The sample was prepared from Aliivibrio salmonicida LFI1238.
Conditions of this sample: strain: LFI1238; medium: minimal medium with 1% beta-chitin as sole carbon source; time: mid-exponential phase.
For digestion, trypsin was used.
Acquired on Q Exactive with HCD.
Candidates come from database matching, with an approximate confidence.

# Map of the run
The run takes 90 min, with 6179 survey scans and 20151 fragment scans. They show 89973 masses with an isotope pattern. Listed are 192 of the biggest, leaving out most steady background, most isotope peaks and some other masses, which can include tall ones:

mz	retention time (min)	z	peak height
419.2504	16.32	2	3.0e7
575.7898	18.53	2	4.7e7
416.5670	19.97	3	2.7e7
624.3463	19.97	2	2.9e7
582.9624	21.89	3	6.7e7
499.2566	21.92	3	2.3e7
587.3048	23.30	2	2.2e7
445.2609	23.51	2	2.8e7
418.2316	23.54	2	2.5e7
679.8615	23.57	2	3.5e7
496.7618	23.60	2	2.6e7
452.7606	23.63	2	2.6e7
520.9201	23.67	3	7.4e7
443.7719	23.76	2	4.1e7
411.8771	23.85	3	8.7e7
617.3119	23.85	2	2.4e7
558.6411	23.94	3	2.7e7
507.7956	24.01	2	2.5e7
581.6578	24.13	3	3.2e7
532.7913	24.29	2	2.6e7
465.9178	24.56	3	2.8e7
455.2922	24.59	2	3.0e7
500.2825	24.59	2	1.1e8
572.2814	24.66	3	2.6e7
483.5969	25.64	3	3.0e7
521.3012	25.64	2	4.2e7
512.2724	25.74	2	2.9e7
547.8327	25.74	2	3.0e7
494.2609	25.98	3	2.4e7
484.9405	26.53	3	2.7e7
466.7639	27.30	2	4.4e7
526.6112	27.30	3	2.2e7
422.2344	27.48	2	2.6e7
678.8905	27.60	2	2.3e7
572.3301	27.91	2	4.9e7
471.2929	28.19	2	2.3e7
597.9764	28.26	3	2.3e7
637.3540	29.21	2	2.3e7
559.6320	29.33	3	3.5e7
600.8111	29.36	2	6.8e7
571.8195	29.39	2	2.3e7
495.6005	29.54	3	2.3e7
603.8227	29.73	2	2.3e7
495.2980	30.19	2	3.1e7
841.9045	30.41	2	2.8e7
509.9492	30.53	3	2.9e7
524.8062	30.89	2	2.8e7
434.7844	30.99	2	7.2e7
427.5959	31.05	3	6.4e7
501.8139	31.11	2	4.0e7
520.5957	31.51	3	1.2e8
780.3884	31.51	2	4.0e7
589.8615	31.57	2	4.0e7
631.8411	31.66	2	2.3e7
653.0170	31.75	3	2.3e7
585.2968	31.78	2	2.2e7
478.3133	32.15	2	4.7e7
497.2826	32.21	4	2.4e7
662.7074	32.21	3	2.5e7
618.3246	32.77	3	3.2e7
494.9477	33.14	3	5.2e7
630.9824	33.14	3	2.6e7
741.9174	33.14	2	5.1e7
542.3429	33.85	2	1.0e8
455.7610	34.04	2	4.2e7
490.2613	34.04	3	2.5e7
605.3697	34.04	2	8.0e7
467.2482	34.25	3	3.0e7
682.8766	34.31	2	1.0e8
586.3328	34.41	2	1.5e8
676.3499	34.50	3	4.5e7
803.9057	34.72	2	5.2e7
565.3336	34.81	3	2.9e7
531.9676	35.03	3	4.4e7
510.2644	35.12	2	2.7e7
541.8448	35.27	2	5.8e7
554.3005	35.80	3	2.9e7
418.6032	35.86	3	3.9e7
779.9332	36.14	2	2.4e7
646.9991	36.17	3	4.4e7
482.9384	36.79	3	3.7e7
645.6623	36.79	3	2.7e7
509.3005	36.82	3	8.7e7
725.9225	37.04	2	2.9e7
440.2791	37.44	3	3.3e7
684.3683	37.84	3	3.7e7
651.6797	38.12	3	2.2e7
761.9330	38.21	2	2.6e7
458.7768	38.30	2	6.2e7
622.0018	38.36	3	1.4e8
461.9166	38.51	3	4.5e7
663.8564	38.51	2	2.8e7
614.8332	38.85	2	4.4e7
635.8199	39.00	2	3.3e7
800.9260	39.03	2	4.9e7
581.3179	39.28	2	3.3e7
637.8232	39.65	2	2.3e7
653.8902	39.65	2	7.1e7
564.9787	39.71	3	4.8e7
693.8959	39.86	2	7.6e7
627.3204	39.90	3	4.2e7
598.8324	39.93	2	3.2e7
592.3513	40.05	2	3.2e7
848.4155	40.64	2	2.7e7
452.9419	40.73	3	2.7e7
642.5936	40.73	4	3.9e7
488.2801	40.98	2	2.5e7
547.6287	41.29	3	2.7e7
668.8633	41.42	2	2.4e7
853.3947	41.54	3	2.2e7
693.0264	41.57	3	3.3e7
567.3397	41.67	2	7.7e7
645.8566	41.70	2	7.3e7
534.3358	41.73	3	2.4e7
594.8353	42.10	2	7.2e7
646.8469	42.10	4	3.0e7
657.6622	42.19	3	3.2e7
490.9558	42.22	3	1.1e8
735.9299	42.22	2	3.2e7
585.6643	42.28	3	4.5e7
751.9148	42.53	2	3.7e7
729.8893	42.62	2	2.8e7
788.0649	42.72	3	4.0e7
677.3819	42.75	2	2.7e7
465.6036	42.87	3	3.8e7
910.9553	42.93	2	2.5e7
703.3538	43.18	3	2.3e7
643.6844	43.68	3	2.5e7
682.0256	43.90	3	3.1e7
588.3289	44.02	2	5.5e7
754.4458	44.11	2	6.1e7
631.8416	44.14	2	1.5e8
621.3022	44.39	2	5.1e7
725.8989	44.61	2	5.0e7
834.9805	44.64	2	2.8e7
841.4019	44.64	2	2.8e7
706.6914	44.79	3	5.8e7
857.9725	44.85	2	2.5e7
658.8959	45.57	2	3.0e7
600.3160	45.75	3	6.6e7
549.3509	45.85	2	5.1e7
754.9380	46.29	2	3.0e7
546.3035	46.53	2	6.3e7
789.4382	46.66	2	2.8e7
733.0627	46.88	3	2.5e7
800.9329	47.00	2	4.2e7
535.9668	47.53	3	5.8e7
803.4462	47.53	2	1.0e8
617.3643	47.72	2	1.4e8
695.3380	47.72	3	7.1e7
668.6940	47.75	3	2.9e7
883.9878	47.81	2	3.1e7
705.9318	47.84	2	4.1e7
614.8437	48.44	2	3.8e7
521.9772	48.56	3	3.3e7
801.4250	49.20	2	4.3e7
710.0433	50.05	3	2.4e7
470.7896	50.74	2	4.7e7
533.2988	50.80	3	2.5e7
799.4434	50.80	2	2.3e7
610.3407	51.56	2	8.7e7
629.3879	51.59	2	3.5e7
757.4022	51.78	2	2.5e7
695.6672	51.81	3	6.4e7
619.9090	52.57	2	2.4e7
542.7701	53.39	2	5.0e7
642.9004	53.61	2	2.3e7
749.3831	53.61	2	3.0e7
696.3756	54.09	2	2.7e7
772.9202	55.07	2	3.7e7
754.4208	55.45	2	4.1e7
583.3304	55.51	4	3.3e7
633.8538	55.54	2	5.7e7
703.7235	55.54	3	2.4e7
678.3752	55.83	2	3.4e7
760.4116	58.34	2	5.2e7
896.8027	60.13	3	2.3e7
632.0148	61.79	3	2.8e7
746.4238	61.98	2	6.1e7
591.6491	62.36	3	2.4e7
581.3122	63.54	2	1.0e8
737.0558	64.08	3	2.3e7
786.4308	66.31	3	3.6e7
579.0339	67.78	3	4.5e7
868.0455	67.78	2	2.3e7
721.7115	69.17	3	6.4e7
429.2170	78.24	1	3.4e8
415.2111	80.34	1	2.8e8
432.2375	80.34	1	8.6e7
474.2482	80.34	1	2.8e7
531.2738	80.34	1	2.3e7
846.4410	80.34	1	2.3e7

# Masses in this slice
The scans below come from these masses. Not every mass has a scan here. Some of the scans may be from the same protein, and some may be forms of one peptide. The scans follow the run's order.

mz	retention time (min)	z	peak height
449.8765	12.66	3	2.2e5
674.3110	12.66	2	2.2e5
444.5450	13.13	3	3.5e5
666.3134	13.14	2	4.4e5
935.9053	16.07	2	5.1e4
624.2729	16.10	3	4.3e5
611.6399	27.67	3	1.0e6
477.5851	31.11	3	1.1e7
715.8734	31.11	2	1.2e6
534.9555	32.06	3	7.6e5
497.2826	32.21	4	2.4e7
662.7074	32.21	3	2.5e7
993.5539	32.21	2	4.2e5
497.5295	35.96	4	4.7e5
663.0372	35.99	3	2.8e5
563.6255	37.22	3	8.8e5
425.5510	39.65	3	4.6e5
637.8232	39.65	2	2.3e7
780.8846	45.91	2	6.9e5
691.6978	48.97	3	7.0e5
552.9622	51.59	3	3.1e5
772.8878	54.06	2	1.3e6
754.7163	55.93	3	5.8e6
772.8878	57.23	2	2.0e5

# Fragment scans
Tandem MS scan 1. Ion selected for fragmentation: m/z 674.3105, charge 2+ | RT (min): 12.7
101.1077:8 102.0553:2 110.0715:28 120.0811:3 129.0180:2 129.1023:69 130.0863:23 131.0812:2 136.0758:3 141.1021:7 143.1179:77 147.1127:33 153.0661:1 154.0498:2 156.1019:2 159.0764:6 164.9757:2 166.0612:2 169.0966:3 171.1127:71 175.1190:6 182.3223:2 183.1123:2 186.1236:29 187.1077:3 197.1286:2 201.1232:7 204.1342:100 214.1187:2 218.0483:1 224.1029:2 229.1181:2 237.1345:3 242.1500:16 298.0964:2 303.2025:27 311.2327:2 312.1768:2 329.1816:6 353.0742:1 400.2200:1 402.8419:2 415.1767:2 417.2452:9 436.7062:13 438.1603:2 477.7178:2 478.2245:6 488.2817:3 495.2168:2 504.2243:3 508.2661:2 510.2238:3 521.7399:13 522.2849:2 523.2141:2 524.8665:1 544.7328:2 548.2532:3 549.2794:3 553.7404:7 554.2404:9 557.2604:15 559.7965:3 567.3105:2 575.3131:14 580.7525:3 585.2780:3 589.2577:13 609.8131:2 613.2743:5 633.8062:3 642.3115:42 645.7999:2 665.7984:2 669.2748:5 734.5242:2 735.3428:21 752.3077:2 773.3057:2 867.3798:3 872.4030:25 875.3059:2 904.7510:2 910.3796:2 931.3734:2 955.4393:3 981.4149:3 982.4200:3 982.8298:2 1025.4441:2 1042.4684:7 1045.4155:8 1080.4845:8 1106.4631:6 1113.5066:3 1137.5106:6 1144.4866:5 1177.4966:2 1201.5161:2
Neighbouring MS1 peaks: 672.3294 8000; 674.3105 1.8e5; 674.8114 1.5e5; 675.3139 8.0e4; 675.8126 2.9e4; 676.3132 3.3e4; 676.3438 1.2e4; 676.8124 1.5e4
Rank 1: GIASM[Oxidation]HC[Carbamidomethyl]SANVGK - 0.99
From: Phosphoenolpyruvate carboxykinase (ATP) (pckA, B6EGP7)
Annotated peaks:
- 101.1077: K immonium
- 110.0715: H immonium
- 129.1023: y1-H2O
- 130.0863: y1-NH3
- 131.0812: int(AS-CO)
- 143.1179: a2
- 147.1127: y1
- 159.0764: int(AS)
- 171.1127: b2
- 186.1236: y2-H2O
- 187.1077: y2-NH3
- 204.1342: y2
- 214.1187: int(NV)
- 242.1500: b3
- 298.0964: int(HC[Carbamidomethyl])
- 303.2025: y3
- 329.1816: b4
- 400.2200: y4-NH3
- 417.2452: y4
- 436.7062: y8++
- 478.2245: y9-CH4SO++
- 488.2817: y5
- 510.2238: y9++
- 521.7399: y10-CH4SO++
- 523.2141: b10++
- 544.7328: y10-H2O++
- 549.2794: b6-CH4SO
- 553.7404: y10++
- 554.2404: y10++ iso1
- 557.2604: y11-CH4SO++
- 575.3131: y6
- 585.2780: a6
- 589.2577: y11++
- 613.2743: b6
- 642.3115: precursor-CH4SO++
- 645.7999: y12++
- 665.7984: precursor-NH3++
- 735.3428: y7
- 773.3057: b7
- 867.3798: b9-CH4SO
- 872.4030: y8
- 931.3734: b9
- 955.4393: y9-CH4SO
- 981.4149: b10-CH4SO
- 982.4200: b10-CH4SO iso1
- 1042.4684: y10-CH4SO
- 1045.4155: b10
- 1080.4845: b11-CH4SO
- 1106.4631: y10
- 1113.5066: y11-CH4SO
- 1137.5106: b12-CH4SO
- 1144.4866: b11
- 1201.5161: b12

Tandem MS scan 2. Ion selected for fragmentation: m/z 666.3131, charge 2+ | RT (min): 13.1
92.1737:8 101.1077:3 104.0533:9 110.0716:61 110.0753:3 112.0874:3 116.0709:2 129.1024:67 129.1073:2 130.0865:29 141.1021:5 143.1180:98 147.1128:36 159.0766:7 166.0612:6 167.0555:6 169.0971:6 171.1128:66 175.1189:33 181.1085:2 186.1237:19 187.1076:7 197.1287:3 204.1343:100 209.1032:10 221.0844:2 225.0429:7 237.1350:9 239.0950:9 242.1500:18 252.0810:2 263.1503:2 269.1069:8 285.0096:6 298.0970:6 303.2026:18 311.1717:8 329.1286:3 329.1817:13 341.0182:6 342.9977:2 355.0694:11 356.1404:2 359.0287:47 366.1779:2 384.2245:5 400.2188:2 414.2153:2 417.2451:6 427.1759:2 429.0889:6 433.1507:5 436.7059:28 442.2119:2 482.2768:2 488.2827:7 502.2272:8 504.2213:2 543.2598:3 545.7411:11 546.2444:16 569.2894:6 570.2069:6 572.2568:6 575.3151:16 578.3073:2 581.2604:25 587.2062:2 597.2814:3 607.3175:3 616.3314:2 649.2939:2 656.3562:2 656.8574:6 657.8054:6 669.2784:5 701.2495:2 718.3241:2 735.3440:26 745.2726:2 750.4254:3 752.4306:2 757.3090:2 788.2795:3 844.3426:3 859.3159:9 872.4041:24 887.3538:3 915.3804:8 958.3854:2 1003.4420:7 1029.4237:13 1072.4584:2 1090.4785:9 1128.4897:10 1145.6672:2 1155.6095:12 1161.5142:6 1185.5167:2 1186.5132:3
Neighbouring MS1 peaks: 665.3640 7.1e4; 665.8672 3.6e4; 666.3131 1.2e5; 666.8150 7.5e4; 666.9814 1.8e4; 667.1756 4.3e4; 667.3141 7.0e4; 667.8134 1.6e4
Compared with scan 1, the neutral mass is about 15.99 Da lighter. Recurring here: that scan's y2, y3, y4, y5, y6, y7, y8 and y8++. Shifted by that mass: scan 1's b6 to 597.2814, b7 to 757.3090, b9 to 915.3804, b10 to 1029.4237, b11 to 1128.4897.
Rank 1: GIASMHC[Carbamidomethyl]SANVGK - 0.99
From: Phosphoenolpyruvate carboxykinase (ATP) (pckA, B6EGP7)
Annotated peaks:
- 101.1077: K immonium
- 104.0533: M immonium
- 110.0716: H immonium
- 129.1024: y1-H2O
- 130.0865: y1-NH3
- 143.1180: a2
- 147.1128: y1
- 159.0766: int(AS)
- 171.1128: b2
- 186.1237: y2-H2O
- 187.1076: y2-NH3
- 204.1343: y2
- 242.1500: b3
- 269.1069: int(MH)
- 298.0970: int(HC[Carbamidomethyl])
- 303.2026: y3
- 311.1717: b4-H2O
- 329.1817: b4
- 356.1404: int(SMH)
- 400.2188: y4-NH3
- 417.2451: y4
- 427.1759: int(ASMH)
- 433.1507: int(C[Carbamidomethyl]SAN)
- 436.7059: y8++
- 442.2119: b5-H2O
- 488.2827: y5
- 502.2272: y9++
- 545.7411: y10++
- 569.2894: a6
- 572.2568: y11-H2O++
- 575.3151: y6
- 581.2604: y11++
- 597.2814: b6
- 657.8054: precursor-NH3++
- 718.3241: y7-NH3
- 735.3440: y7
- 757.3090: b7
- 844.3426: b8
- 872.4041: y8
- 915.3804: b9
- 1003.4420: y9
- 1029.4237: b10
- 1072.4584: y10-H2O
- 1090.4785: y10
- 1128.4897: b11
- 1161.5142: y11
- 1185.5167: b12
- 1186.5132: b12 iso1

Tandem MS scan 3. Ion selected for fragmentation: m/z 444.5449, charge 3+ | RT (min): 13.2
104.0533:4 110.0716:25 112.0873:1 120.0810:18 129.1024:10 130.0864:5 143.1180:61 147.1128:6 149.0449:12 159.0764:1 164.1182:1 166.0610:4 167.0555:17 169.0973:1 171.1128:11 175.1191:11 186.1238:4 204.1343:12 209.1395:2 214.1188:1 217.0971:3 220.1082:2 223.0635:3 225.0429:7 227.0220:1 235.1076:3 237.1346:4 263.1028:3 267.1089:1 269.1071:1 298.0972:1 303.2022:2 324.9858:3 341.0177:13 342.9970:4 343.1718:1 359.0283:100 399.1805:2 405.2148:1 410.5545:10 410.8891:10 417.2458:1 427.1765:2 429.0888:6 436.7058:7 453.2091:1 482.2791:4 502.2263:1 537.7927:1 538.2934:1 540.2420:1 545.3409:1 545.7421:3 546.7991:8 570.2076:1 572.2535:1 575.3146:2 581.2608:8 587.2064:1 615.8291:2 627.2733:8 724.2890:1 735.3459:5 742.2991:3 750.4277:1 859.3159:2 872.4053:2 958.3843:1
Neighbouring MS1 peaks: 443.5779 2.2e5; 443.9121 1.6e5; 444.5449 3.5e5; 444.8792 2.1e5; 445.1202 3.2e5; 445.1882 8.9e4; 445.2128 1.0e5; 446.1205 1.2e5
The same neutral mass as scan 2, in a different charge state and at about the same time. The peaks in common include that scan's y4, y6, y7, y8, y8++, y9++, y10++ and y11++.
Rank 1: GIASMHC[Carbamidomethyl]SANVGK - 0.99
From: Phosphoenolpyruvate carboxykinase (ATP) (pckA, B6EGP7)
Annotated peaks:
- 104.0533: M immonium
- 110.0716: H immonium
- 129.1024: y1-H2O
- 130.0864: y1-NH3
- 143.1180: a2
- 147.1128: y1
- 171.1128: b2
- 186.1238: y2-H2O
- 204.1343: y2
- 303.2022: y3
- 417.2458: y4
- 427.1765: int(ASMH)
- 436.7058: y8++
- 502.2263: y9++
- 545.7421: y10++
- 572.2535: y11-H2O++
- 575.3146: y6
- 581.2608: y11++
- 735.3459: y7
- 872.4053: y8

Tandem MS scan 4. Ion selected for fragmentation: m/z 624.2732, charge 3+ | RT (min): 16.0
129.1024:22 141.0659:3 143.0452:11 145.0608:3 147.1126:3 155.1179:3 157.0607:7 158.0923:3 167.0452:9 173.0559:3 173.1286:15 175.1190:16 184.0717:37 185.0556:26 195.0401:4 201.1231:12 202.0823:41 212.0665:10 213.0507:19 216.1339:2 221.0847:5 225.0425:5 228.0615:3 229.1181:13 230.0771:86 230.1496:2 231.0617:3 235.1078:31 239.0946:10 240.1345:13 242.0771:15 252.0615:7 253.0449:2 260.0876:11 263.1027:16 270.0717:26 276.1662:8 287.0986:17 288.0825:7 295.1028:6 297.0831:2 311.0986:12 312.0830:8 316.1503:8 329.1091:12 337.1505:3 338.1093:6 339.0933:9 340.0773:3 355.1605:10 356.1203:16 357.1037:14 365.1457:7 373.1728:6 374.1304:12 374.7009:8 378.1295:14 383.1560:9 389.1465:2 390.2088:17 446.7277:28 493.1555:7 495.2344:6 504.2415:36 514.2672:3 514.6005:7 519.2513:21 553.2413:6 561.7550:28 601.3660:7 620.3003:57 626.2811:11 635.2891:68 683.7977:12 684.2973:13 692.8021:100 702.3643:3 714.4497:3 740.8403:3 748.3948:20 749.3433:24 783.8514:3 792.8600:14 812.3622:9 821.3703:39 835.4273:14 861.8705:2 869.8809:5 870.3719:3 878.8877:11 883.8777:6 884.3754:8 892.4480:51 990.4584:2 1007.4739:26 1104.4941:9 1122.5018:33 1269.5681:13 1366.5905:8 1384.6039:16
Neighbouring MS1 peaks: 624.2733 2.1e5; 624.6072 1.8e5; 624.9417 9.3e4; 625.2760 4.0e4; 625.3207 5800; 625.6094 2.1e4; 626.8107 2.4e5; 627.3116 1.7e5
Rank 1: NDGSIDFDDGSKTENTR - 0.99
From: Phosphoenolpyruvate carboxykinase (ATP) (pckA, B6EGP7)
Annotated peaks:
- 145.0608: int(GS)
- 158.0923: y1-NH3
- 173.0559: int(DG)
- 173.1286: int(SI-CO)
- 175.1190: y1
- 201.1231: int(SI)
- 202.0823: a2
- 212.0665: b2-H2O
- 213.0507: b2-NH3
- 216.1339: int(SK)
- 229.1181: int(ID)
- 230.0771: b2
- 230.1496: int(KT)
- 231.0617: int(DD)
- 235.1078: int(DF-CO)
- 242.0771: int(DGS-H2O)
- 260.0876: int(DGS)
- 263.1027: int(DF)
- 270.0717: b3-NH3
- 276.1662: y2
- 287.0986: b3
- 288.0825: int(DDG)
- 316.1503: int(SID)
- 356.1203: b4-H2O
- 357.1037: b4-NH3
- 373.1728: int(DGSI)
- 374.1304: b4
- 374.7009: y6++
- 378.1295: int(DFD)
- 390.2088: y3
- 446.7277: y8++
- 493.1555: int(DFDD)
- 495.2344: y9-H2O++
- 504.2415: y9++
- 519.2513: y4
- 553.2413: y10-NH3++
- 561.7550: y10++
- 620.3003: y5
- 626.2811: y11-H2O++
- 635.2891: y11++
- 683.7977: y12-H2O++
- 684.2973: y12-H2O++ iso1
- 692.8021: y12++
- 748.3948: y6
- 749.3433: y13++
- 783.8514: y14-H2O++
- 792.8600: y14++
- 812.3622: y15-H2O++
- 821.3703: y15++
- 835.4273: y7
- 869.8809: y16-H2O++
- 870.3719: y16-NH3++
- 878.8877: y16++
- 892.4480: y8
- 1007.4739: y9
- 1104.4941: y10-H2O
- 1122.5018: y10
- 1269.5681: y11
- 1366.5905: y12-H2O
- 1384.6039: y12

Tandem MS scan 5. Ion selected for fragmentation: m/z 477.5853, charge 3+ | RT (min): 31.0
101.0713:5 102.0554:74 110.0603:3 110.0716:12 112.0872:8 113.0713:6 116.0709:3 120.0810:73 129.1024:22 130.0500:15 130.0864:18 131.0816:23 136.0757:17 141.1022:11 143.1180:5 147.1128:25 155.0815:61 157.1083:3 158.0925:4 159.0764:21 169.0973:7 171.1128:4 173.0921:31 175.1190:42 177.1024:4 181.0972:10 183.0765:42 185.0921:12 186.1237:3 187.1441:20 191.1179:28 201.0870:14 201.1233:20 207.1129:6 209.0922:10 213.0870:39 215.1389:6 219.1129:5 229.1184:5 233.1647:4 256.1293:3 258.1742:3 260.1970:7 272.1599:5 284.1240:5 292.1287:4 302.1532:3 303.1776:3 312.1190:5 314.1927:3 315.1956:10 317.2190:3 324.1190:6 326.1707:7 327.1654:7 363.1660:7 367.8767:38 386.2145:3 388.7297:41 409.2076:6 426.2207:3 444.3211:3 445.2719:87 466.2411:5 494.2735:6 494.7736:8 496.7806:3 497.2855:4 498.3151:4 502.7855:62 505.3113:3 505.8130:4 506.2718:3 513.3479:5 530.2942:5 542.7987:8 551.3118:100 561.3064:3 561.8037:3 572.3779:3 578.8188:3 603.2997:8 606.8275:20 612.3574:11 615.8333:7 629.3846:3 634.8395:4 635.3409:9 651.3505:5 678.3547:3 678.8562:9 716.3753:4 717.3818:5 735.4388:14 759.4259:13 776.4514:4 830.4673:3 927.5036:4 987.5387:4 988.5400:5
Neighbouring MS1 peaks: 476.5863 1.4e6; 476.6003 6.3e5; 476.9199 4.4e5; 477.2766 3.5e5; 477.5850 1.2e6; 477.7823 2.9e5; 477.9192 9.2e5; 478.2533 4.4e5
Rank 1: EAEPDIFNAIRR - 0.99
From: Phosphoenolpyruvate carboxykinase (ATP) (pckA, B6EGP7)
Annotated peaks:
- 102.0554: a1
- 112.0872: R-NH3 immonium
- 120.0810: F immonium
- 157.1083: y1-H2O
- 158.0925: y1-NH3
- 173.0921: a2
- 175.1190: y1
- 183.0765: b2-H2O
- 185.0921: int(PD-CO)
- 201.0870: b2
- 201.1233: int(DI-CO)
- 213.0870: int(PD)
- 229.1184: int(DI)
- 258.1742: y4++
- 312.1190: b3-H2O
- 314.1927: y2-NH3
- 315.1956: y5++
- 326.1707: int(PDI)
- 367.8767: y9+++
- 388.7297: y6++
- 445.2719: y7++
- 494.2735: y8-NH3++
- 498.3151: y4-NH3
- 502.7855: y8++
- 542.7987: y9-NH3++
- 551.3118: y9++
- 606.8275: y10-H2O++
- 612.3574: y5-NH3
- 615.8333: y10++
- 629.3846: y5
- 651.3505: y11++
- 759.4259: y6-NH3
- 776.4514: y6
- 987.5387: y8-NH3

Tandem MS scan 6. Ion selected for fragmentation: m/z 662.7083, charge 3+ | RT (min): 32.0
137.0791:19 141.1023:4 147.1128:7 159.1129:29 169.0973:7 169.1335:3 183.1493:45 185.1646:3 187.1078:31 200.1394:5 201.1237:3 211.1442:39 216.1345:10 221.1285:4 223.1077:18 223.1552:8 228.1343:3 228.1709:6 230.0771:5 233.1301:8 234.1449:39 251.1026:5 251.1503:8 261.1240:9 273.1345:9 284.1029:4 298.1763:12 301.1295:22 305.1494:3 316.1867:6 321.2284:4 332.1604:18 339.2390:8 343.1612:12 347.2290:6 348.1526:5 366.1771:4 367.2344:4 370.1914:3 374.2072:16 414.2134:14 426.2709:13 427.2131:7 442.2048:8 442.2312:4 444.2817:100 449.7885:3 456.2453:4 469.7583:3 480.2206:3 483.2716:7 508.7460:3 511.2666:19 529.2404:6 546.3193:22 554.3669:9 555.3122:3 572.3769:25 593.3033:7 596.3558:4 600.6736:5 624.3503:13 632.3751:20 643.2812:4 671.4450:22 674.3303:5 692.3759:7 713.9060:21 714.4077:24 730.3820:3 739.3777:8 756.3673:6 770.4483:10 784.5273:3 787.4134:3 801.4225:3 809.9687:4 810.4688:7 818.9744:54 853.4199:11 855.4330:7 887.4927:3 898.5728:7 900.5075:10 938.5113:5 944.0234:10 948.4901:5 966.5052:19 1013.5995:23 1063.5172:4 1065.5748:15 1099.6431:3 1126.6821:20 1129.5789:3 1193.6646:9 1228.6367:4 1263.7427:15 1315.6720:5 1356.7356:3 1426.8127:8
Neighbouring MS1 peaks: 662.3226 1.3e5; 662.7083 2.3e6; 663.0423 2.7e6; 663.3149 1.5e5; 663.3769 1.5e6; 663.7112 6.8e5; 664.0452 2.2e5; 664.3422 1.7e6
Rank 1: VSYPIYHIDNIVKPISK - 0.99
From: Phosphoenolpyruvate carboxykinase (ATP) (pckA, B6EGP7)
Annotated peaks:
- 147.1128: y1
- 159.1129: a2
- 169.0973: b2-H2O
- 183.1493: int(PI-CO)
- 187.1078: b2
- 200.1394: int(NI-CO)
- 201.1237: int(IS)
- 211.1442: int(PI)
- 216.1345: y2-H2O
- 223.1077: int(SY-CO)
- 223.1552: int(HI-CO)
- 228.1343: int(NI)
- 228.1709: int(VK)
- 230.0771: int(DN)
- 233.1301: int(YP-CO)
- 234.1449: y2
- 251.1026: int(SY)
- 251.1503: int(HI)
- 261.1240: int(YP)
- 273.1345: int(YH-CO)
- 298.1763: int(PIS)
- 301.1295: int(YH)
- 332.1604: b3-H2O
- 339.2390: int(KPI)
- 343.1612: int(IDN)
- 347.2290: y3
- 348.1526: int(SYP)
- 366.1771: int(HID)
- 374.2072: int(YPI)
- 414.2134: int(IYH)
- 426.2709: y4-H2O
- 442.2312: int(DNIV)
- 444.2817: y4
- 449.7885: y8++
- 456.2453: int(IDNI)
- 480.2206: int(HIDN)
- 511.2666: int(PIYH)
- 529.2404: int(YHID)
- 546.3193: y14+++
- 554.3669: y5-H2O
- 572.3769: y5
- 600.6736: y15+++
- 624.3503: int(PIYHI)
- 632.3751: y11++
- 671.4450: y6
- 713.9060: y12++
- 714.4077: y12++ iso1
- 739.3777: int(PIYHID)
- 770.4483: y13++
- 784.5273: y7
- 809.9687: y14-H2O++
- 810.4688: y14-NH3++
- 818.9744: y14++
- 898.5728: y8
- 900.5075: y15++
- 944.0234: y16++
- 1013.5995: y9
- 1126.6821: y10
- 1263.7427: y11
- 1315.6720: b11
- 1426.8127: y12

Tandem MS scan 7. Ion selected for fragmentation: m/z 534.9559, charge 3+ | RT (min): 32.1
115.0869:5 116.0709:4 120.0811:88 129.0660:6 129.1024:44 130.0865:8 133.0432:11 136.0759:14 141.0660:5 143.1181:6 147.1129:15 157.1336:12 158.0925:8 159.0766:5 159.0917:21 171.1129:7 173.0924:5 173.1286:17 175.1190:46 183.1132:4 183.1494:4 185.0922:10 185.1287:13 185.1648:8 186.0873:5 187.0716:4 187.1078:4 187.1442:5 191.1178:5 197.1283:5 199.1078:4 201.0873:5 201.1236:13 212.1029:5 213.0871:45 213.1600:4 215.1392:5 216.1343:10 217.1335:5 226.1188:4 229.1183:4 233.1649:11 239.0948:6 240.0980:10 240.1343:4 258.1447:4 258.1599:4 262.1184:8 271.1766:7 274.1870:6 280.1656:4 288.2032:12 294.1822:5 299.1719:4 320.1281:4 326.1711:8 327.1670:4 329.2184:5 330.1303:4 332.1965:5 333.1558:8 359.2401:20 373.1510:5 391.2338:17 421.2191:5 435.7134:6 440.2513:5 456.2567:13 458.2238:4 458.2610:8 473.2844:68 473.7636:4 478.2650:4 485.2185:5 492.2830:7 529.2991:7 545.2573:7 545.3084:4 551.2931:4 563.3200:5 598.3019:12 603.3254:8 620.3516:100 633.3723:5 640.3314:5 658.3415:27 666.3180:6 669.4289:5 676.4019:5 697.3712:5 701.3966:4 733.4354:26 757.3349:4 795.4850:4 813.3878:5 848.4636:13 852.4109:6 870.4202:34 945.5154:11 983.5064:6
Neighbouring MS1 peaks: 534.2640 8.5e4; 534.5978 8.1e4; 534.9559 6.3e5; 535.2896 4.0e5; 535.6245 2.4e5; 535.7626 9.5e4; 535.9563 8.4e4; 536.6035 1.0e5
Rank 1: LSKEAEPDIFNAIR - 0.99
From: Phosphoenolpyruvate carboxykinase (ATP) (pckA, B6EGP7)
Annotated peaks:
- 120.0811: F immonium
- 157.1336: int(AI-CO)
- 158.0925: y1-NH3
- 173.0924: int(EA-CO)
- 173.1286: a2
- 175.1190: y1
- 183.1132: b2-H2O
- 185.0922: int(PD-CO)
- 185.1287: int(AI)
- 186.0873: int(NA)
- 201.0873: int(EA)
- 201.1236: b2
- 213.0871: int(PD)
- 216.1343: int(SK)
- 229.1183: int(DI)
- 240.1343: int(KE-H2O)
- 258.1447: int(KE)
- 262.1184: int(FN)
- 271.1766: y2-NH3
- 288.2032: y2
- 299.1719: int(NAI)
- 326.1711: int(PDI)
- 329.2184: b3
- 330.1303: int(EAE)
- 333.1558: int(FNA)
- 359.2401: y3
- 435.7134: b8++
- 440.2513: b4-H2O
- 456.2567: y4-NH3
- 458.2238: int(KEAE)
- 458.2610: b4
- 473.2844: y4
- 529.2991: b5
- 603.3254: y5-NH3
- 620.3516: y5
- 640.3314: b6-H2O
- 658.3415: b6
- 733.4354: y6
- 848.4636: y7
- 852.4109: b8-H2O
- 870.4202: b8
- 945.5154: y8
- 983.5064: b9
Probably co-isolated: TM[Oxidation]ASTVSAC[Carbamidomethyl]LATPFK, 3+, precursor 534.26. Ions: y1 147.1129, y2 294.1822, b3 320.1281, y3 391.2338, y4 492.2830, y5 563.3200, y6 676.4019

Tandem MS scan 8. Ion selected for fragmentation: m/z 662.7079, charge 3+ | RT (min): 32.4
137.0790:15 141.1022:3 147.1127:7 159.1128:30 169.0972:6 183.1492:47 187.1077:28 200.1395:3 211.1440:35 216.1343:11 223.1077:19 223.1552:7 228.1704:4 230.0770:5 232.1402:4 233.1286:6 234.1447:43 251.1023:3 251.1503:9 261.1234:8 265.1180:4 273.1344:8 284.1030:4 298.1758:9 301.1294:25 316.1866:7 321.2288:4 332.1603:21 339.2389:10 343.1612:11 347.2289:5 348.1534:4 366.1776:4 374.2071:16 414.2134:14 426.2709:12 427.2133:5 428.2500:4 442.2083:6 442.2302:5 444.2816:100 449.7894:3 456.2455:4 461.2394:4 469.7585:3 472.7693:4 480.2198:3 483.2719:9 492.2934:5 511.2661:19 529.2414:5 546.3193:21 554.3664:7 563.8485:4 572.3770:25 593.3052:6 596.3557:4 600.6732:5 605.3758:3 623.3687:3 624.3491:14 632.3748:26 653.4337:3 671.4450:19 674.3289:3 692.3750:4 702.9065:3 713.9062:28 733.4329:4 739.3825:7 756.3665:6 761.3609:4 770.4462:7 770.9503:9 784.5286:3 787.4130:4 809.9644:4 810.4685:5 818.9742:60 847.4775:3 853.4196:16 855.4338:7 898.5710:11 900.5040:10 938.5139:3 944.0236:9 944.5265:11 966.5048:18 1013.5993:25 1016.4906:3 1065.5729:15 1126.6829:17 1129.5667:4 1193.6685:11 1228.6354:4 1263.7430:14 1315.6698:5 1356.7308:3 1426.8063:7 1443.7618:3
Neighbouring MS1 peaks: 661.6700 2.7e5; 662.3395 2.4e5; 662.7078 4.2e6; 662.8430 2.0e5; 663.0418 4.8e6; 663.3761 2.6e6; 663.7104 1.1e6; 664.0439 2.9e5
The same precursor as scan 6 and at about the same time. Recurring here: that scan's y12, y12++, y13++, y14++, y14+++, y15++, y15+++ and y16++.
Rank 1: VSYPIYHIDNIVKPISK - 0.99
From: Phosphoenolpyruvate carboxykinase (ATP) (pckA, B6EGP7)
Annotated peaks:
- 147.1127: y1
- 159.1128: a2
- 169.0972: b2-H2O
- 183.1492: int(PI-CO)
- 187.1077: b2
- 211.1440: int(PI)
- 216.1343: y2-H2O
- 223.1077: int(SY-CO)
- 223.1552: int(HI-CO)
- 228.1704: int(VK)
- 230.0770: int(DN)
- 233.1286: int(YP-CO)
- 234.1447: y2
- 251.1023: int(SY)
- 251.1503: int(HI)
- 261.1234: int(YP)
- 273.1344: int(YH-CO)
- 298.1758: int(PIS)
- 301.1294: int(YH)
- 332.1603: b3-H2O
- 339.2389: int(KPI)
- 343.1612: int(IDN)
- 347.2289: y3
- 348.1534: int(SYP)
- 366.1776: int(HID)
- 374.2071: int(YPI)
- 414.2134: int(IYH)
- 426.2709: y4-H2O
- 442.2302: int(DNIV)
- 444.2816: y4
- 449.7894: y8++
- 456.2455: int(IDNI)
- 461.2394: int(SYPI)
- 480.2198: int(HIDN)
- 511.2661: int(PIYH)
- 529.2414: int(YHID)
- 546.3193: y14+++
- 554.3664: y5-H2O
- 563.8485: y10++
- 572.3770: y5
- 600.6732: y15+++
- 623.3687: y11-H2O++
- 624.3491: int(PIYHI)
- 632.3748: y11++
- 653.4337: y6-H2O
- 671.4450: y6
- 713.9062: y12++
- 739.3825: int(PIYHID)
- 770.4462: y13++
- 770.9503: y13++ iso1
- 784.5286: y7
- 809.9644: y14-H2O++
- 810.4685: y14-NH3++
- 818.9742: y14++
- 898.5710: y8
- 900.5040: y15++
- 944.0236: y16++
- 944.5265: y16++ iso1
- 1013.5993: y9
- 1126.6829: y10
- 1263.7430: y11
- 1315.6698: b11
- 1426.8063: y12

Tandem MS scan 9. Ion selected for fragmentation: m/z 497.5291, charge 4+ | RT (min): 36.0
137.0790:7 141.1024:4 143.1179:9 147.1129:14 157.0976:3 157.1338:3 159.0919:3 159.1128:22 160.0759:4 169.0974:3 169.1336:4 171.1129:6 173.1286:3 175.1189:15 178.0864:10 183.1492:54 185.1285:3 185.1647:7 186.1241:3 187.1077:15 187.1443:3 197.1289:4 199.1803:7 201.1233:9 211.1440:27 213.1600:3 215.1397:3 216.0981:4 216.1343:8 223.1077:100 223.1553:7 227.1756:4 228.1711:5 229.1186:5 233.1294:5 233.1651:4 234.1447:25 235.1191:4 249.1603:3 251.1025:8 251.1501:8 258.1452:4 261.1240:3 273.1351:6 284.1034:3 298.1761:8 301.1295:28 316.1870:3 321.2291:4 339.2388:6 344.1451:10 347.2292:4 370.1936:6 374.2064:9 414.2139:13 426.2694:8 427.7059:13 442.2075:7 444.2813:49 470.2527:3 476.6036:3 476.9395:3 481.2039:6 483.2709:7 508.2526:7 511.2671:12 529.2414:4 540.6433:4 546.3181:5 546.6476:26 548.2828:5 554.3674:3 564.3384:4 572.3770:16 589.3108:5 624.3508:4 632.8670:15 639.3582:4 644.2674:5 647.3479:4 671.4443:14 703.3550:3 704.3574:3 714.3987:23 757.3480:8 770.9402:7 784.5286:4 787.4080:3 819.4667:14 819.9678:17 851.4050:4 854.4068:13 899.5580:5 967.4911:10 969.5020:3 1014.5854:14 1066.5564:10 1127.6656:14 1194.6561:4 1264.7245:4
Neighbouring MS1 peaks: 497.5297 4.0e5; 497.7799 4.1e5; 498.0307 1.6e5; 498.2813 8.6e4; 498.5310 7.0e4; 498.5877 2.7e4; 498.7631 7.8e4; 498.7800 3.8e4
Relative to scan 6, the neutral mass is about 0.98 Da heavier. Shared peaks include that scan's b2, y1, y2, y3, y4, y5, y6 and y7. Shifted by that mass, divided by the ion's charge: that scan's y8 to 899.5580, y9 to 1014.5854, y10 to 1127.6656, y11 to 1264.7245, y11++ to 632.8670.
Rank 1: VSYPIYHIDN[Deamidated]IVKPISK - 0.99
From: Phosphoenolpyruvate carboxykinase (ATP) (pckA, B6EGP7)
Annotated peaks:
- 147.1129: y1
- 159.1128: a2
- 169.0974: b2-H2O
- 187.1077: b2
- 216.1343: y2-H2O
- 234.1447: y2
- 298.1761: int(PIS)
- 339.2388: int(KPI)
- 344.1451: int(IDN[Deamidated])
- 347.2292: y3
- 374.2064: int(YPI)
- 414.2139: int(IYH)
- 426.2694: y4-H2O
- 444.2813: y4
- 476.6036: y12+++
- 476.9395: y12+++ iso1
- 481.2039: int(HIDN[Deamidated])
- 511.2671: int(PIYH)
- 529.2414: int(YHID)
- 546.6476: y14+++
- 554.3674: y5-H2O
- 564.3384: y10++
- 572.3770: y5
- 624.3508: y11-NH3++
- 632.8670: y11++
- 671.4443: y6
- 714.3987: y12++
- 770.9402: y13++
- 784.5286: y7
- 819.4667: y14++
- 819.9678: y14++ iso1
- 899.5580: y8
- 1014.5854: y9
- 1127.6656: y10
- 1264.7245: y11

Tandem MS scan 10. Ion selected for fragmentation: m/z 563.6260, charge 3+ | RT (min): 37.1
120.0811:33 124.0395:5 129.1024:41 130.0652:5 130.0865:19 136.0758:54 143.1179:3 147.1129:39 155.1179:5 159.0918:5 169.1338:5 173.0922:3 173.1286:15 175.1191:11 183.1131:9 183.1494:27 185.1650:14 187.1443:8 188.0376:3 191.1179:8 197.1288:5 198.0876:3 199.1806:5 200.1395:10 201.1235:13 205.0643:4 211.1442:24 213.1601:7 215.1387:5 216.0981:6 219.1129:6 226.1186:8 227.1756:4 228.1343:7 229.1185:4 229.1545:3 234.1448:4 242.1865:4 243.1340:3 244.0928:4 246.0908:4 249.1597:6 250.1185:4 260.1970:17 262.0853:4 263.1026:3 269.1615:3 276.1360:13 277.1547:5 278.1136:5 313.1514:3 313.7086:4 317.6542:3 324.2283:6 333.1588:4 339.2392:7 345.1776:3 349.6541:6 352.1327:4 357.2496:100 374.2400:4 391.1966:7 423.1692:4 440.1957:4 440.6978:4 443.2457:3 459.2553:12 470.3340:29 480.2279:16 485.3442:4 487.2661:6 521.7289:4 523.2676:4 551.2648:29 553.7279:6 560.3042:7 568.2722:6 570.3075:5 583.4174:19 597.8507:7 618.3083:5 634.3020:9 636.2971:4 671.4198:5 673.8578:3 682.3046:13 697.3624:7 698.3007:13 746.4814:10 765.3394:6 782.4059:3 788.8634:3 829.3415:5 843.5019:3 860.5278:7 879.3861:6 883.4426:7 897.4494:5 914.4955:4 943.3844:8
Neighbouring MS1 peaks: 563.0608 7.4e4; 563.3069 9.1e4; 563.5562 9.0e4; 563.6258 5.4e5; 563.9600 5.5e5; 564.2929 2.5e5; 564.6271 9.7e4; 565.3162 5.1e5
Rank 1: KGM[Oxidation]FAM[Oxidation]MNYLLPLK - 0.80; else KGM[Oxidation]FAMM[Oxidation]NYLLPLK - 0.20
Same sequence; the site is what is uncertain.
From: Phosphoenolpyruvate carboxykinase (ATP) (pckA, B6EGP7)
Annotated peaks (top candidate):
- 120.0811: F immonium
- 129.1024: y1-H2O
- 130.0865: y1-NH3
- 136.0758: Y immonium
- 147.1129: y1
- 183.1494: int(LP-CO)
- 191.1179: int(FA-CO)
- 199.1806: int(LL-CO)
- 205.0643: int(GM[Oxidation])
- 211.1442: int(LP)
- 219.1129: int(FA)
- 227.1756: int(LL)
- 242.1865: y2-H2O
- 246.0908: int(MN)
- 249.1597: int(YL-CO)
- 250.1185: int(NY-CO)
- 260.1970: y2
- 269.1615: b3-CH4SO
- 276.1360: b5++
- 277.1547: int(YL)
- 278.1136: int(NY)
- 324.2283: int(LLP)
- 333.1588: b3
- 339.2392: y3-H2O
- 349.6541: b6++
- 352.1327: int(GM[Oxidation]F)
- 357.2496: y3
- 391.1966: int(NYL)
- 423.1692: int(GM[Oxidation]FA)
- 470.3340: y4
- 480.2279: b4
- 487.2661: b5-CH4SO
- 523.2676: a5
- 551.2648: b5
- 553.7279: b9++
- 583.4174: y5
- 634.3020: b6-CH4SO
- 698.3007: b6
- 746.4814: y6
- 765.3394: b7-CH4SO
- 829.3415: b7
- 843.5019: y7-NH3
- 860.5278: y7
- 879.3861: b8-CH4SO
- 943.3844: b8
Probably co-isolated: ISAFDC[Carbamidomethyl]IWHGEGGLK, 3+, precursor 563.94. Ions: b2 201.1235, y4 374.2400, y6 560.3042, y7 697.3624, y8 883.4426

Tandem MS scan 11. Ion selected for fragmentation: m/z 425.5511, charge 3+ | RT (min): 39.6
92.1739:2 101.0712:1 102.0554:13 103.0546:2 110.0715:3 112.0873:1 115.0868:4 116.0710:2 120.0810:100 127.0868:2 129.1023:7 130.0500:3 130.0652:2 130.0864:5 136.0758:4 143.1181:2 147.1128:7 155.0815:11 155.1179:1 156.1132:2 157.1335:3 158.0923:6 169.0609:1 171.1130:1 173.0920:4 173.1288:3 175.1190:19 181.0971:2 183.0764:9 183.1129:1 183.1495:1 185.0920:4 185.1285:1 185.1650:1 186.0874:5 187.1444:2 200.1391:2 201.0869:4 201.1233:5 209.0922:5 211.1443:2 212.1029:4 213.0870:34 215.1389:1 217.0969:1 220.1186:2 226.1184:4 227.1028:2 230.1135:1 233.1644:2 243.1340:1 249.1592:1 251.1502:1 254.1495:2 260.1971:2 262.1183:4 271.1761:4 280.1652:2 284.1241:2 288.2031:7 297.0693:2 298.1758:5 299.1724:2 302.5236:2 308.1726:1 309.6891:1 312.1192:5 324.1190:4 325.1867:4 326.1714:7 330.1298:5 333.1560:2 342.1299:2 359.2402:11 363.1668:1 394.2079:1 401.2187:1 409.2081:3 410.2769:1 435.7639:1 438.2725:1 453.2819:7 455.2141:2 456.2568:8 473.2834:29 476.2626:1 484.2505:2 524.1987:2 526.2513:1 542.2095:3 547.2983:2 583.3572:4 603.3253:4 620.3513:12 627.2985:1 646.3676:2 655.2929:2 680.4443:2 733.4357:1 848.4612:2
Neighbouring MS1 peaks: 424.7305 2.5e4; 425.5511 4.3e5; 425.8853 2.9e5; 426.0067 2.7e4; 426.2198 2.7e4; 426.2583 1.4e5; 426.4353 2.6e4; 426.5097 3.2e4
Relative to scan 5, this peptide measures about 156.10 Da lighter. Shared peaks include scan 5's b2 and y1. Moved by the same mass: that scan's y5 to 473.2834 (y4 here), y6 to 620.3513 (y5 here).
Rank 1: EAEPDIFNAIR - 0.99
From: Phosphoenolpyruvate carboxykinase (ATP) (pckA, B6EGP7)
Annotated peaks:
- 102.0554: a1
- 112.0873: R-NH3 immonium
- 120.0810: F immonium
- 157.1335: int(AI-CO)
- 158.0923: y1-NH3
- 173.0920: a2
- 175.1190: y1
- 183.0764: b2-H2O
- 185.0920: int(PD-CO)
- 185.1285: int(AI)
- 186.0874: int(NA)
- 201.0869: b2
- 209.0922: int(EP-H2O)
- 213.0870: int(PD)
- 227.1028: int(EP)
- 262.1183: int(FN)
- 271.1761: y2-NH3
- 288.2031: y2
- 299.1724: int(NAI)
- 312.1192: b3-H2O
- 324.1190: int(EPD-H2O)
- 326.1714: int(PDI)
- 330.1298: b3
- 333.1560: int(FNA)
- 342.1299: int(EPD)
- 359.2402: y3
- 455.2141: int(EPDI)
- 456.2568: y4-NH3
- 473.2834: y4
- 524.1987: b5-H2O
- 542.2095: b5
- 603.3253: y5-NH3
- 620.3513: y5
- 627.2985: a6
- 655.2929: b6
- 733.4357: y6
- 848.4612: y7

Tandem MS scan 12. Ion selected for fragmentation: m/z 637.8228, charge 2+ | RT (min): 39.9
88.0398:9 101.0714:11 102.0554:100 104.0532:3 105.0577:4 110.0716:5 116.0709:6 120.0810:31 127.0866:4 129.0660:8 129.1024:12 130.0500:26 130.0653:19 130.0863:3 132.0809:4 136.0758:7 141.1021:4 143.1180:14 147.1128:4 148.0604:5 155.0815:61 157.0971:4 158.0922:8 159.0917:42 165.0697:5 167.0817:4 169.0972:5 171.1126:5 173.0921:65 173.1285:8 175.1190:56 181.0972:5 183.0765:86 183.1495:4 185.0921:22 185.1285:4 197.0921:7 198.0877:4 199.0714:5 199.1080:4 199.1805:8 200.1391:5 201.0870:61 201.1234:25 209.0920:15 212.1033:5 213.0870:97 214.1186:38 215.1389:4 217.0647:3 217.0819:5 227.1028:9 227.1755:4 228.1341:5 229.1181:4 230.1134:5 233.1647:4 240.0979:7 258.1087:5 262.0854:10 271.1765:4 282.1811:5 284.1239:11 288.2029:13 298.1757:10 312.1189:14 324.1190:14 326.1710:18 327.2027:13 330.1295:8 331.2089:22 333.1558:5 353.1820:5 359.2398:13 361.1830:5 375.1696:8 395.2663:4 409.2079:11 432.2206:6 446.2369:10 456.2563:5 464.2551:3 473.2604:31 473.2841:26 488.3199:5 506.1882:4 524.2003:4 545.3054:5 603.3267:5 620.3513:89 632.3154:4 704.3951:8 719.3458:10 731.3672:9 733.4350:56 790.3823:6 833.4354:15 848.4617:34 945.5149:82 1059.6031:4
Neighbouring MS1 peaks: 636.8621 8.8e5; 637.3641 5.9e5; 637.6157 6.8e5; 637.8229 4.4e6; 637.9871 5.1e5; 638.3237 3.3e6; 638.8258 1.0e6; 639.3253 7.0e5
Same neutral mass as scan 11, at another charge and at about the same time. Shared peaks include scan 11's b3, y1, y2, y3, y4, y5, y6 and y7.
Rank 1: EAEPDIFNAIR - 0.99
From: Phosphoenolpyruvate carboxykinase (ATP) (pckA, B6EGP7)
Annotated peaks:
- 88.0398: D immonium
- 102.0554: a1
- 120.0810: F immonium
- 158.0922: y1-NH3
- 173.0921: a2
- 175.1190: y1
- 183.0765: b2-H2O
- 185.0921: int(PD-CO)
- 185.1285: int(AI)
- 199.1080: int(EP-CO)
- 201.0870: b2
- 201.1234: int(DI-CO)
- 209.0920: int(EP-H2O)
- 213.0870: int(PD)
- 227.1028: int(EP)
- 229.1181: int(DI)
- 271.1765: y2-NH3
- 288.2029: y2
- 312.1189: b3-H2O
- 326.1710: int(PDI)
- 330.1295: b3
- 333.1558: int(FNA)
- 359.2398: y3
- 446.2369: int(IFNA)
- 456.2563: y4-NH3
- 464.2551: y8-H2O++
- 473.2604: y8++
- 473.2841: y4
- 524.2003: b5-H2O
- 603.3267: y5-NH3
- 620.3513: y5
- 733.4350: y6
- 848.4617: y7
- 945.5149: y8

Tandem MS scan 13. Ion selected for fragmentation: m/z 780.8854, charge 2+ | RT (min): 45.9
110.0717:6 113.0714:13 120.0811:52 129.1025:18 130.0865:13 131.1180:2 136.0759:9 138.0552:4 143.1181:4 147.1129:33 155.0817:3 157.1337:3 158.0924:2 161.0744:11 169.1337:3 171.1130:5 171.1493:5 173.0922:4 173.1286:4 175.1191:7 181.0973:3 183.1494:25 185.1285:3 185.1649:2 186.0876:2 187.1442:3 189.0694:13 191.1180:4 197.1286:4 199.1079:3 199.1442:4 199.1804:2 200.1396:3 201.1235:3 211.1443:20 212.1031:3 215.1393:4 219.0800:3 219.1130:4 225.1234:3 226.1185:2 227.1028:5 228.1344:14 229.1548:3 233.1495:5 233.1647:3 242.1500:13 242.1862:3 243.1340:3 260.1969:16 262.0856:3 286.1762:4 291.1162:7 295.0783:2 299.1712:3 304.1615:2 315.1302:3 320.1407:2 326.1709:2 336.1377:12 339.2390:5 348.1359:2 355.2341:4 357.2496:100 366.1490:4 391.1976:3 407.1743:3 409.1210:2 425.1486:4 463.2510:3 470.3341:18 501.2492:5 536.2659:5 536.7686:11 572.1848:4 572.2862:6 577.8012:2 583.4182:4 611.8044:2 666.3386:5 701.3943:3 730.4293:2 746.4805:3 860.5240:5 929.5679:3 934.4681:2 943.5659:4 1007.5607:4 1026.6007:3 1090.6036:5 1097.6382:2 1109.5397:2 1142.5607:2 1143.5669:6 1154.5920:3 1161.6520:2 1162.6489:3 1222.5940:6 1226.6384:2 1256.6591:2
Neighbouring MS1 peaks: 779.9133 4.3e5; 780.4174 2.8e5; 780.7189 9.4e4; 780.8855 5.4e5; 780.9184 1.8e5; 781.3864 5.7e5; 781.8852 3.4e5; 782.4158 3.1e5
Rank 1: GMFAM[Oxidation]M[Oxidation]NYLLPLK - 0.99
From: Phosphoenolpyruvate carboxykinase (ATP) (pckA, B6EGP7)
Annotated peaks:
- 120.0811: F immonium
- 129.1025: y1-H2O
- 130.0865: y1-NH3
- 136.0759: Y immonium
- 147.1129: y1
- 161.0744: a2
- 183.1494: int(LP-CO)
- 189.0694: b2
- 191.1180: int(FA-CO)
- 211.1443: int(LP)
- 219.0800: int(AM[Oxidation])
- 219.1130: int(FA)
- 242.1862: y2-H2O
- 260.1969: y2
- 262.0856: int(M[Oxidation]N)
- 295.0783: int(M[Oxidation]M[Oxidation])
- 336.1377: b3
- 339.2390: y3-H2O
- 357.2496: y3
- 366.1490: int(FAM[Oxidation])
- 391.1976: int(NYL)
- 407.1743: b4
- 409.1210: int(M[Oxidation]M[Oxidation]N)
- 425.1486: int(M[Oxidation]NY)
- 470.3341: y4
- 572.1848: int(M[Oxidation]M[Oxidation]NY)
- 577.8012: y9++
- 583.4182: y5
- 746.4805: y6
- 860.5240: y7
- 943.5659: y8-CH4SO
- 1007.5607: y8
- 1090.6036: y9-CH4SO
- 1154.5920: y9

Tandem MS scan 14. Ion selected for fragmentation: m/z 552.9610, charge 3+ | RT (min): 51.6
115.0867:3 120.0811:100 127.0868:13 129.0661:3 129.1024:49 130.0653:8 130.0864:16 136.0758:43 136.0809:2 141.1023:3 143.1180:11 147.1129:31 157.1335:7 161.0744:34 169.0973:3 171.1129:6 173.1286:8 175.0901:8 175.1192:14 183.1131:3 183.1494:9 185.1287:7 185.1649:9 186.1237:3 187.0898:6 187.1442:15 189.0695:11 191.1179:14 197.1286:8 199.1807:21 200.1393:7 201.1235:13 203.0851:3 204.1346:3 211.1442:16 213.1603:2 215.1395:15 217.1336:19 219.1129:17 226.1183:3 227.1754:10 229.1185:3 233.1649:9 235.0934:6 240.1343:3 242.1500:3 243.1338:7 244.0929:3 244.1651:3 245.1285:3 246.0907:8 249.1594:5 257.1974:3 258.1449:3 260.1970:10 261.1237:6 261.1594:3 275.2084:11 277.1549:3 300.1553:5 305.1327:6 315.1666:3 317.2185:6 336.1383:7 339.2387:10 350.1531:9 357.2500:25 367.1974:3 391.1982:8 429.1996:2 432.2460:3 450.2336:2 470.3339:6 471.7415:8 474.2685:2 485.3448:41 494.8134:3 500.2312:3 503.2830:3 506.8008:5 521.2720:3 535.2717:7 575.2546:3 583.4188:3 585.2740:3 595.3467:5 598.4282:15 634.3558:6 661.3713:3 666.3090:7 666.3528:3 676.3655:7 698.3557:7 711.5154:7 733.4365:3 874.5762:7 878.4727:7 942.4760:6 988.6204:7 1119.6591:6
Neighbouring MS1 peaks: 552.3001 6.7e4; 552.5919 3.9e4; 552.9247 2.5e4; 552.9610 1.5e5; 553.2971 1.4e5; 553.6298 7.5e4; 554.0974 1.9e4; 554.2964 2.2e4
Rank 1: unassigned

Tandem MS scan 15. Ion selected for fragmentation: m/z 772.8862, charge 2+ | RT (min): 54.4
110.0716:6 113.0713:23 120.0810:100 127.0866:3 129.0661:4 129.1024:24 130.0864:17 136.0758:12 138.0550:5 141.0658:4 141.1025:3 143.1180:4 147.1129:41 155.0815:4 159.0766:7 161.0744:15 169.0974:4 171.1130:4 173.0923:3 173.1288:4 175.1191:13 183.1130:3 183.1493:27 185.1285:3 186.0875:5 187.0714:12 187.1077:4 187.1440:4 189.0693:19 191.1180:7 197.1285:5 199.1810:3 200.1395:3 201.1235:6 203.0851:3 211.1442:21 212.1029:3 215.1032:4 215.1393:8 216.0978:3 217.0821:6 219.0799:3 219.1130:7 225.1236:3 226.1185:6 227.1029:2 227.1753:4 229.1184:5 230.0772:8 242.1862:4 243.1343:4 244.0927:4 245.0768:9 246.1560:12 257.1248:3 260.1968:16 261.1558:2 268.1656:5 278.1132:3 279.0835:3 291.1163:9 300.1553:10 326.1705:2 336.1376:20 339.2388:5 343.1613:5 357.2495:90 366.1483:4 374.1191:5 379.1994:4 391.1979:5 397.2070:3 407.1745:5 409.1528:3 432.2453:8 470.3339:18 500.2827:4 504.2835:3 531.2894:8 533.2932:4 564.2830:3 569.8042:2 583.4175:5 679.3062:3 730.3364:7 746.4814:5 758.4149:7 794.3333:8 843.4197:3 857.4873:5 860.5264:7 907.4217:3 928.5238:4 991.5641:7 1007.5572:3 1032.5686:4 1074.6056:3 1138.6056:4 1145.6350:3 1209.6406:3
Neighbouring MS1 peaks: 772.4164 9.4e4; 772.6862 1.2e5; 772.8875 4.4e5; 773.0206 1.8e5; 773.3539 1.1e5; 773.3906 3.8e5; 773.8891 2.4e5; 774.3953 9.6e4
Against scan 13, the neutral mass is about 16.00 Da lighter. Shared peaks include scan 13's y1, y2, y3, y4, y5, y6, y7 and y8. Shifted by that mass, divided by the ion's charge: scan 13's y9 to 1138.6056, y9++ to 569.8042.
Rank 1: GMFAMM[Oxidation]NYLLPLK - 0.65; else GMFAM[Oxidation]MNYLLPLK - 0.30
Same sequence; the site is what is uncertain.
From: Phosphoenolpyruvate carboxykinase (ATP) (pckA, B6EGP7)
Annotated peaks (top candidate):
- 120.0810: F immonium
- 129.1024: y1-H2O
- 130.0864: y1-NH3
- 136.0758: Y immonium
- 147.1129: y1
- 161.0744: a2
- 183.1493: int(LP-CO)
- 189.0693: b2
- 191.1180: int(FA-CO)
- 199.1810: int(LL-CO)
- 203.0851: int(AM)
- 211.1442: int(LP)
- 219.1130: int(FA)
- 227.1753: int(LL)
- 242.1862: y2-H2O
- 260.1968: y2
- 278.1132: int(NY)
- 279.0835: int(MM[Oxidation])
- 336.1376: b3
- 339.2388: y3-H2O
- 357.2495: y3
- 391.1979: int(NYL)
- 407.1745: b4
- 470.3339: y4
- 504.2835: y8++
- 569.8042: y9++
- 583.4175: y5
- 746.4814: y6
- 860.5264: y7
- 1007.5572: y8
- 1074.6056: y9-CH4SO
- 1138.6056: y9
- 1145.6350: y10-CH4SO
- 1209.6406: y10
Probably co-isolated: ELATANFNESVDVAVNLGIDAR, 3+, precursor 773.39. Ions: y1 175.1191, b2 243.1343, y2 246.1560, y5 531.2894, y7 758.4149, y8 857.4873, y9 928.5238

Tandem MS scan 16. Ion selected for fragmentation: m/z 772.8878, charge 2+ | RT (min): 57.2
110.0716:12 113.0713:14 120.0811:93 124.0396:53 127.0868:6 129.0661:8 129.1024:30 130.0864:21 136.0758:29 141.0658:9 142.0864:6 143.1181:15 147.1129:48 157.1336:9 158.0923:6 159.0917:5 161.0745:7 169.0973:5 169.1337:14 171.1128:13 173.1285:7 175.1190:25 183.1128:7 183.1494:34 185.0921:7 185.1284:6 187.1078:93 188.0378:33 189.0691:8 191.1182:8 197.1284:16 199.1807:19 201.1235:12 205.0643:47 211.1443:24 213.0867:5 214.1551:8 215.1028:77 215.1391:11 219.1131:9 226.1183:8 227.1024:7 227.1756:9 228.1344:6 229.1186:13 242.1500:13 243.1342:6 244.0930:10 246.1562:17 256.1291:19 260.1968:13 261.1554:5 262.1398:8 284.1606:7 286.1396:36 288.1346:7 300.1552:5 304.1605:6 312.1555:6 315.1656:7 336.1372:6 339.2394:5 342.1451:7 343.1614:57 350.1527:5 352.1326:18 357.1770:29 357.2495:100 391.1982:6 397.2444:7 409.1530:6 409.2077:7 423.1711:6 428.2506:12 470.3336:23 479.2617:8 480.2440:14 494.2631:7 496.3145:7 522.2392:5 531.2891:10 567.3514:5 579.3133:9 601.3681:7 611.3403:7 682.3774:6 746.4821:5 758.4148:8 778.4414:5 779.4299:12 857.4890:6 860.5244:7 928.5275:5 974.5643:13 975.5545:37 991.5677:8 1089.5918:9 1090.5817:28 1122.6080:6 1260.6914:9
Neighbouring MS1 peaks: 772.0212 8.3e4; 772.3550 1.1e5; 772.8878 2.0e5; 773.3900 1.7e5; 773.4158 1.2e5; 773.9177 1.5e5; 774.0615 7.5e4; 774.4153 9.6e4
Relative to scan 13, this peptide measures about 16.00 Da lighter. The peaks in common include scan 13's y1, y2, y3, y4, y6 and y7. Moved by the same mass: that scan's y8 to 991.5677.
Rank 1: GM[Oxidation]FAMMNYLLPLK - 0.99
From: Phosphoenolpyruvate carboxykinase (ATP) (pckA, B6EGP7)
Annotated peaks:
- 120.0811: F immonium
- 129.1024: y1-H2O
- 130.0864: y1-NH3
- 136.0758: Y immonium
- 141.0658: b2-CH4SO
- 147.1129: y1
- 205.0643: b2
- 260.1968: y2
- 288.1346: b3-CH4SO
- 339.2394: y3-H2O
- 350.1527: int(FAM)
- 352.1326: b3
- 357.2495: y3
- 391.1982: int(NYL)
- 409.1530: int(MNY)
- 423.1711: b4
- 470.3336: y4
- 522.2392: int(MNYL)
- 746.4821: y6
- 860.5244: y7
- 991.5677: y8
- 1122.6080: y9

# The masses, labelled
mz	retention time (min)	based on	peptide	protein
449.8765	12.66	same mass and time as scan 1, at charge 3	GIASM[Oxidation]HC[Carbamidomethyl]SANVGK	pckA
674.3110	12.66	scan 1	GIASM[Oxidation]HC[Carbamidomethyl]SANVGK	pckA
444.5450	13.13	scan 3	GIASMHC[Carbamidomethyl]SANVGK	pckA
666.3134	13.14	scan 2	GIASMHC[Carbamidomethyl]SANVGK	pckA
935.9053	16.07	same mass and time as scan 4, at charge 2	NDGSIDFDDGSKTENTR	pckA
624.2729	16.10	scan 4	NDGSIDFDDGSKTENTR	pckA
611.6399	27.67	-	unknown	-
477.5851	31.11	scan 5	EAEPDIFNAIRR	pckA
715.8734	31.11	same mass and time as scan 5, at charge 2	EAEPDIFNAIRR	pckA
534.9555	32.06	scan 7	LSKEAEPDIFNAIR	pckA
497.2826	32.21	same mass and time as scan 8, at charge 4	VSYPIYHIDNIVKPISK	pckA
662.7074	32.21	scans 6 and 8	VSYPIYHIDNIVKPISK	pckA
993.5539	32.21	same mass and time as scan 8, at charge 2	VSYPIYHIDNIVKPISK	pckA
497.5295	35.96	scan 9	VSYPIYHIDN[Deamidated]IVKPISK	pckA
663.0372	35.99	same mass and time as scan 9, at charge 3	VSYPIYHIDN[Deamidated]IVKPISK	pckA
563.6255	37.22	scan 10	KGM[Oxidation]FAM[Oxidation]MNYLLPLK (site uncertain)	pckA
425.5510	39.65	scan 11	EAEPDIFNAIR	pckA
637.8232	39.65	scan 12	EAEPDIFNAIR	pckA
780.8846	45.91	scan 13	GMFAM[Oxidation]M[Oxidation]NYLLPLK	pckA
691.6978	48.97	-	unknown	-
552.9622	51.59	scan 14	unknown	-
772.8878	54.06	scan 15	GMFAMM[Oxidation]NYLLPLK (site uncertain)	pckA
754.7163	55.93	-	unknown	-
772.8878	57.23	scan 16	GM[Oxidation]FAMMNYLLPLK	pckA

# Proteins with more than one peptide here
- Scans 1, 2, 3, 4, 5, 6, 7, 8, 9, 10, 11, 12, 13, 15 and 16: 8 peptides of Phosphoenolpyruvate carboxykinase (ATP) (pckA, B6EGP7). These scans cover residues 213-239, 292-306 and 317-350 of its 541 residues.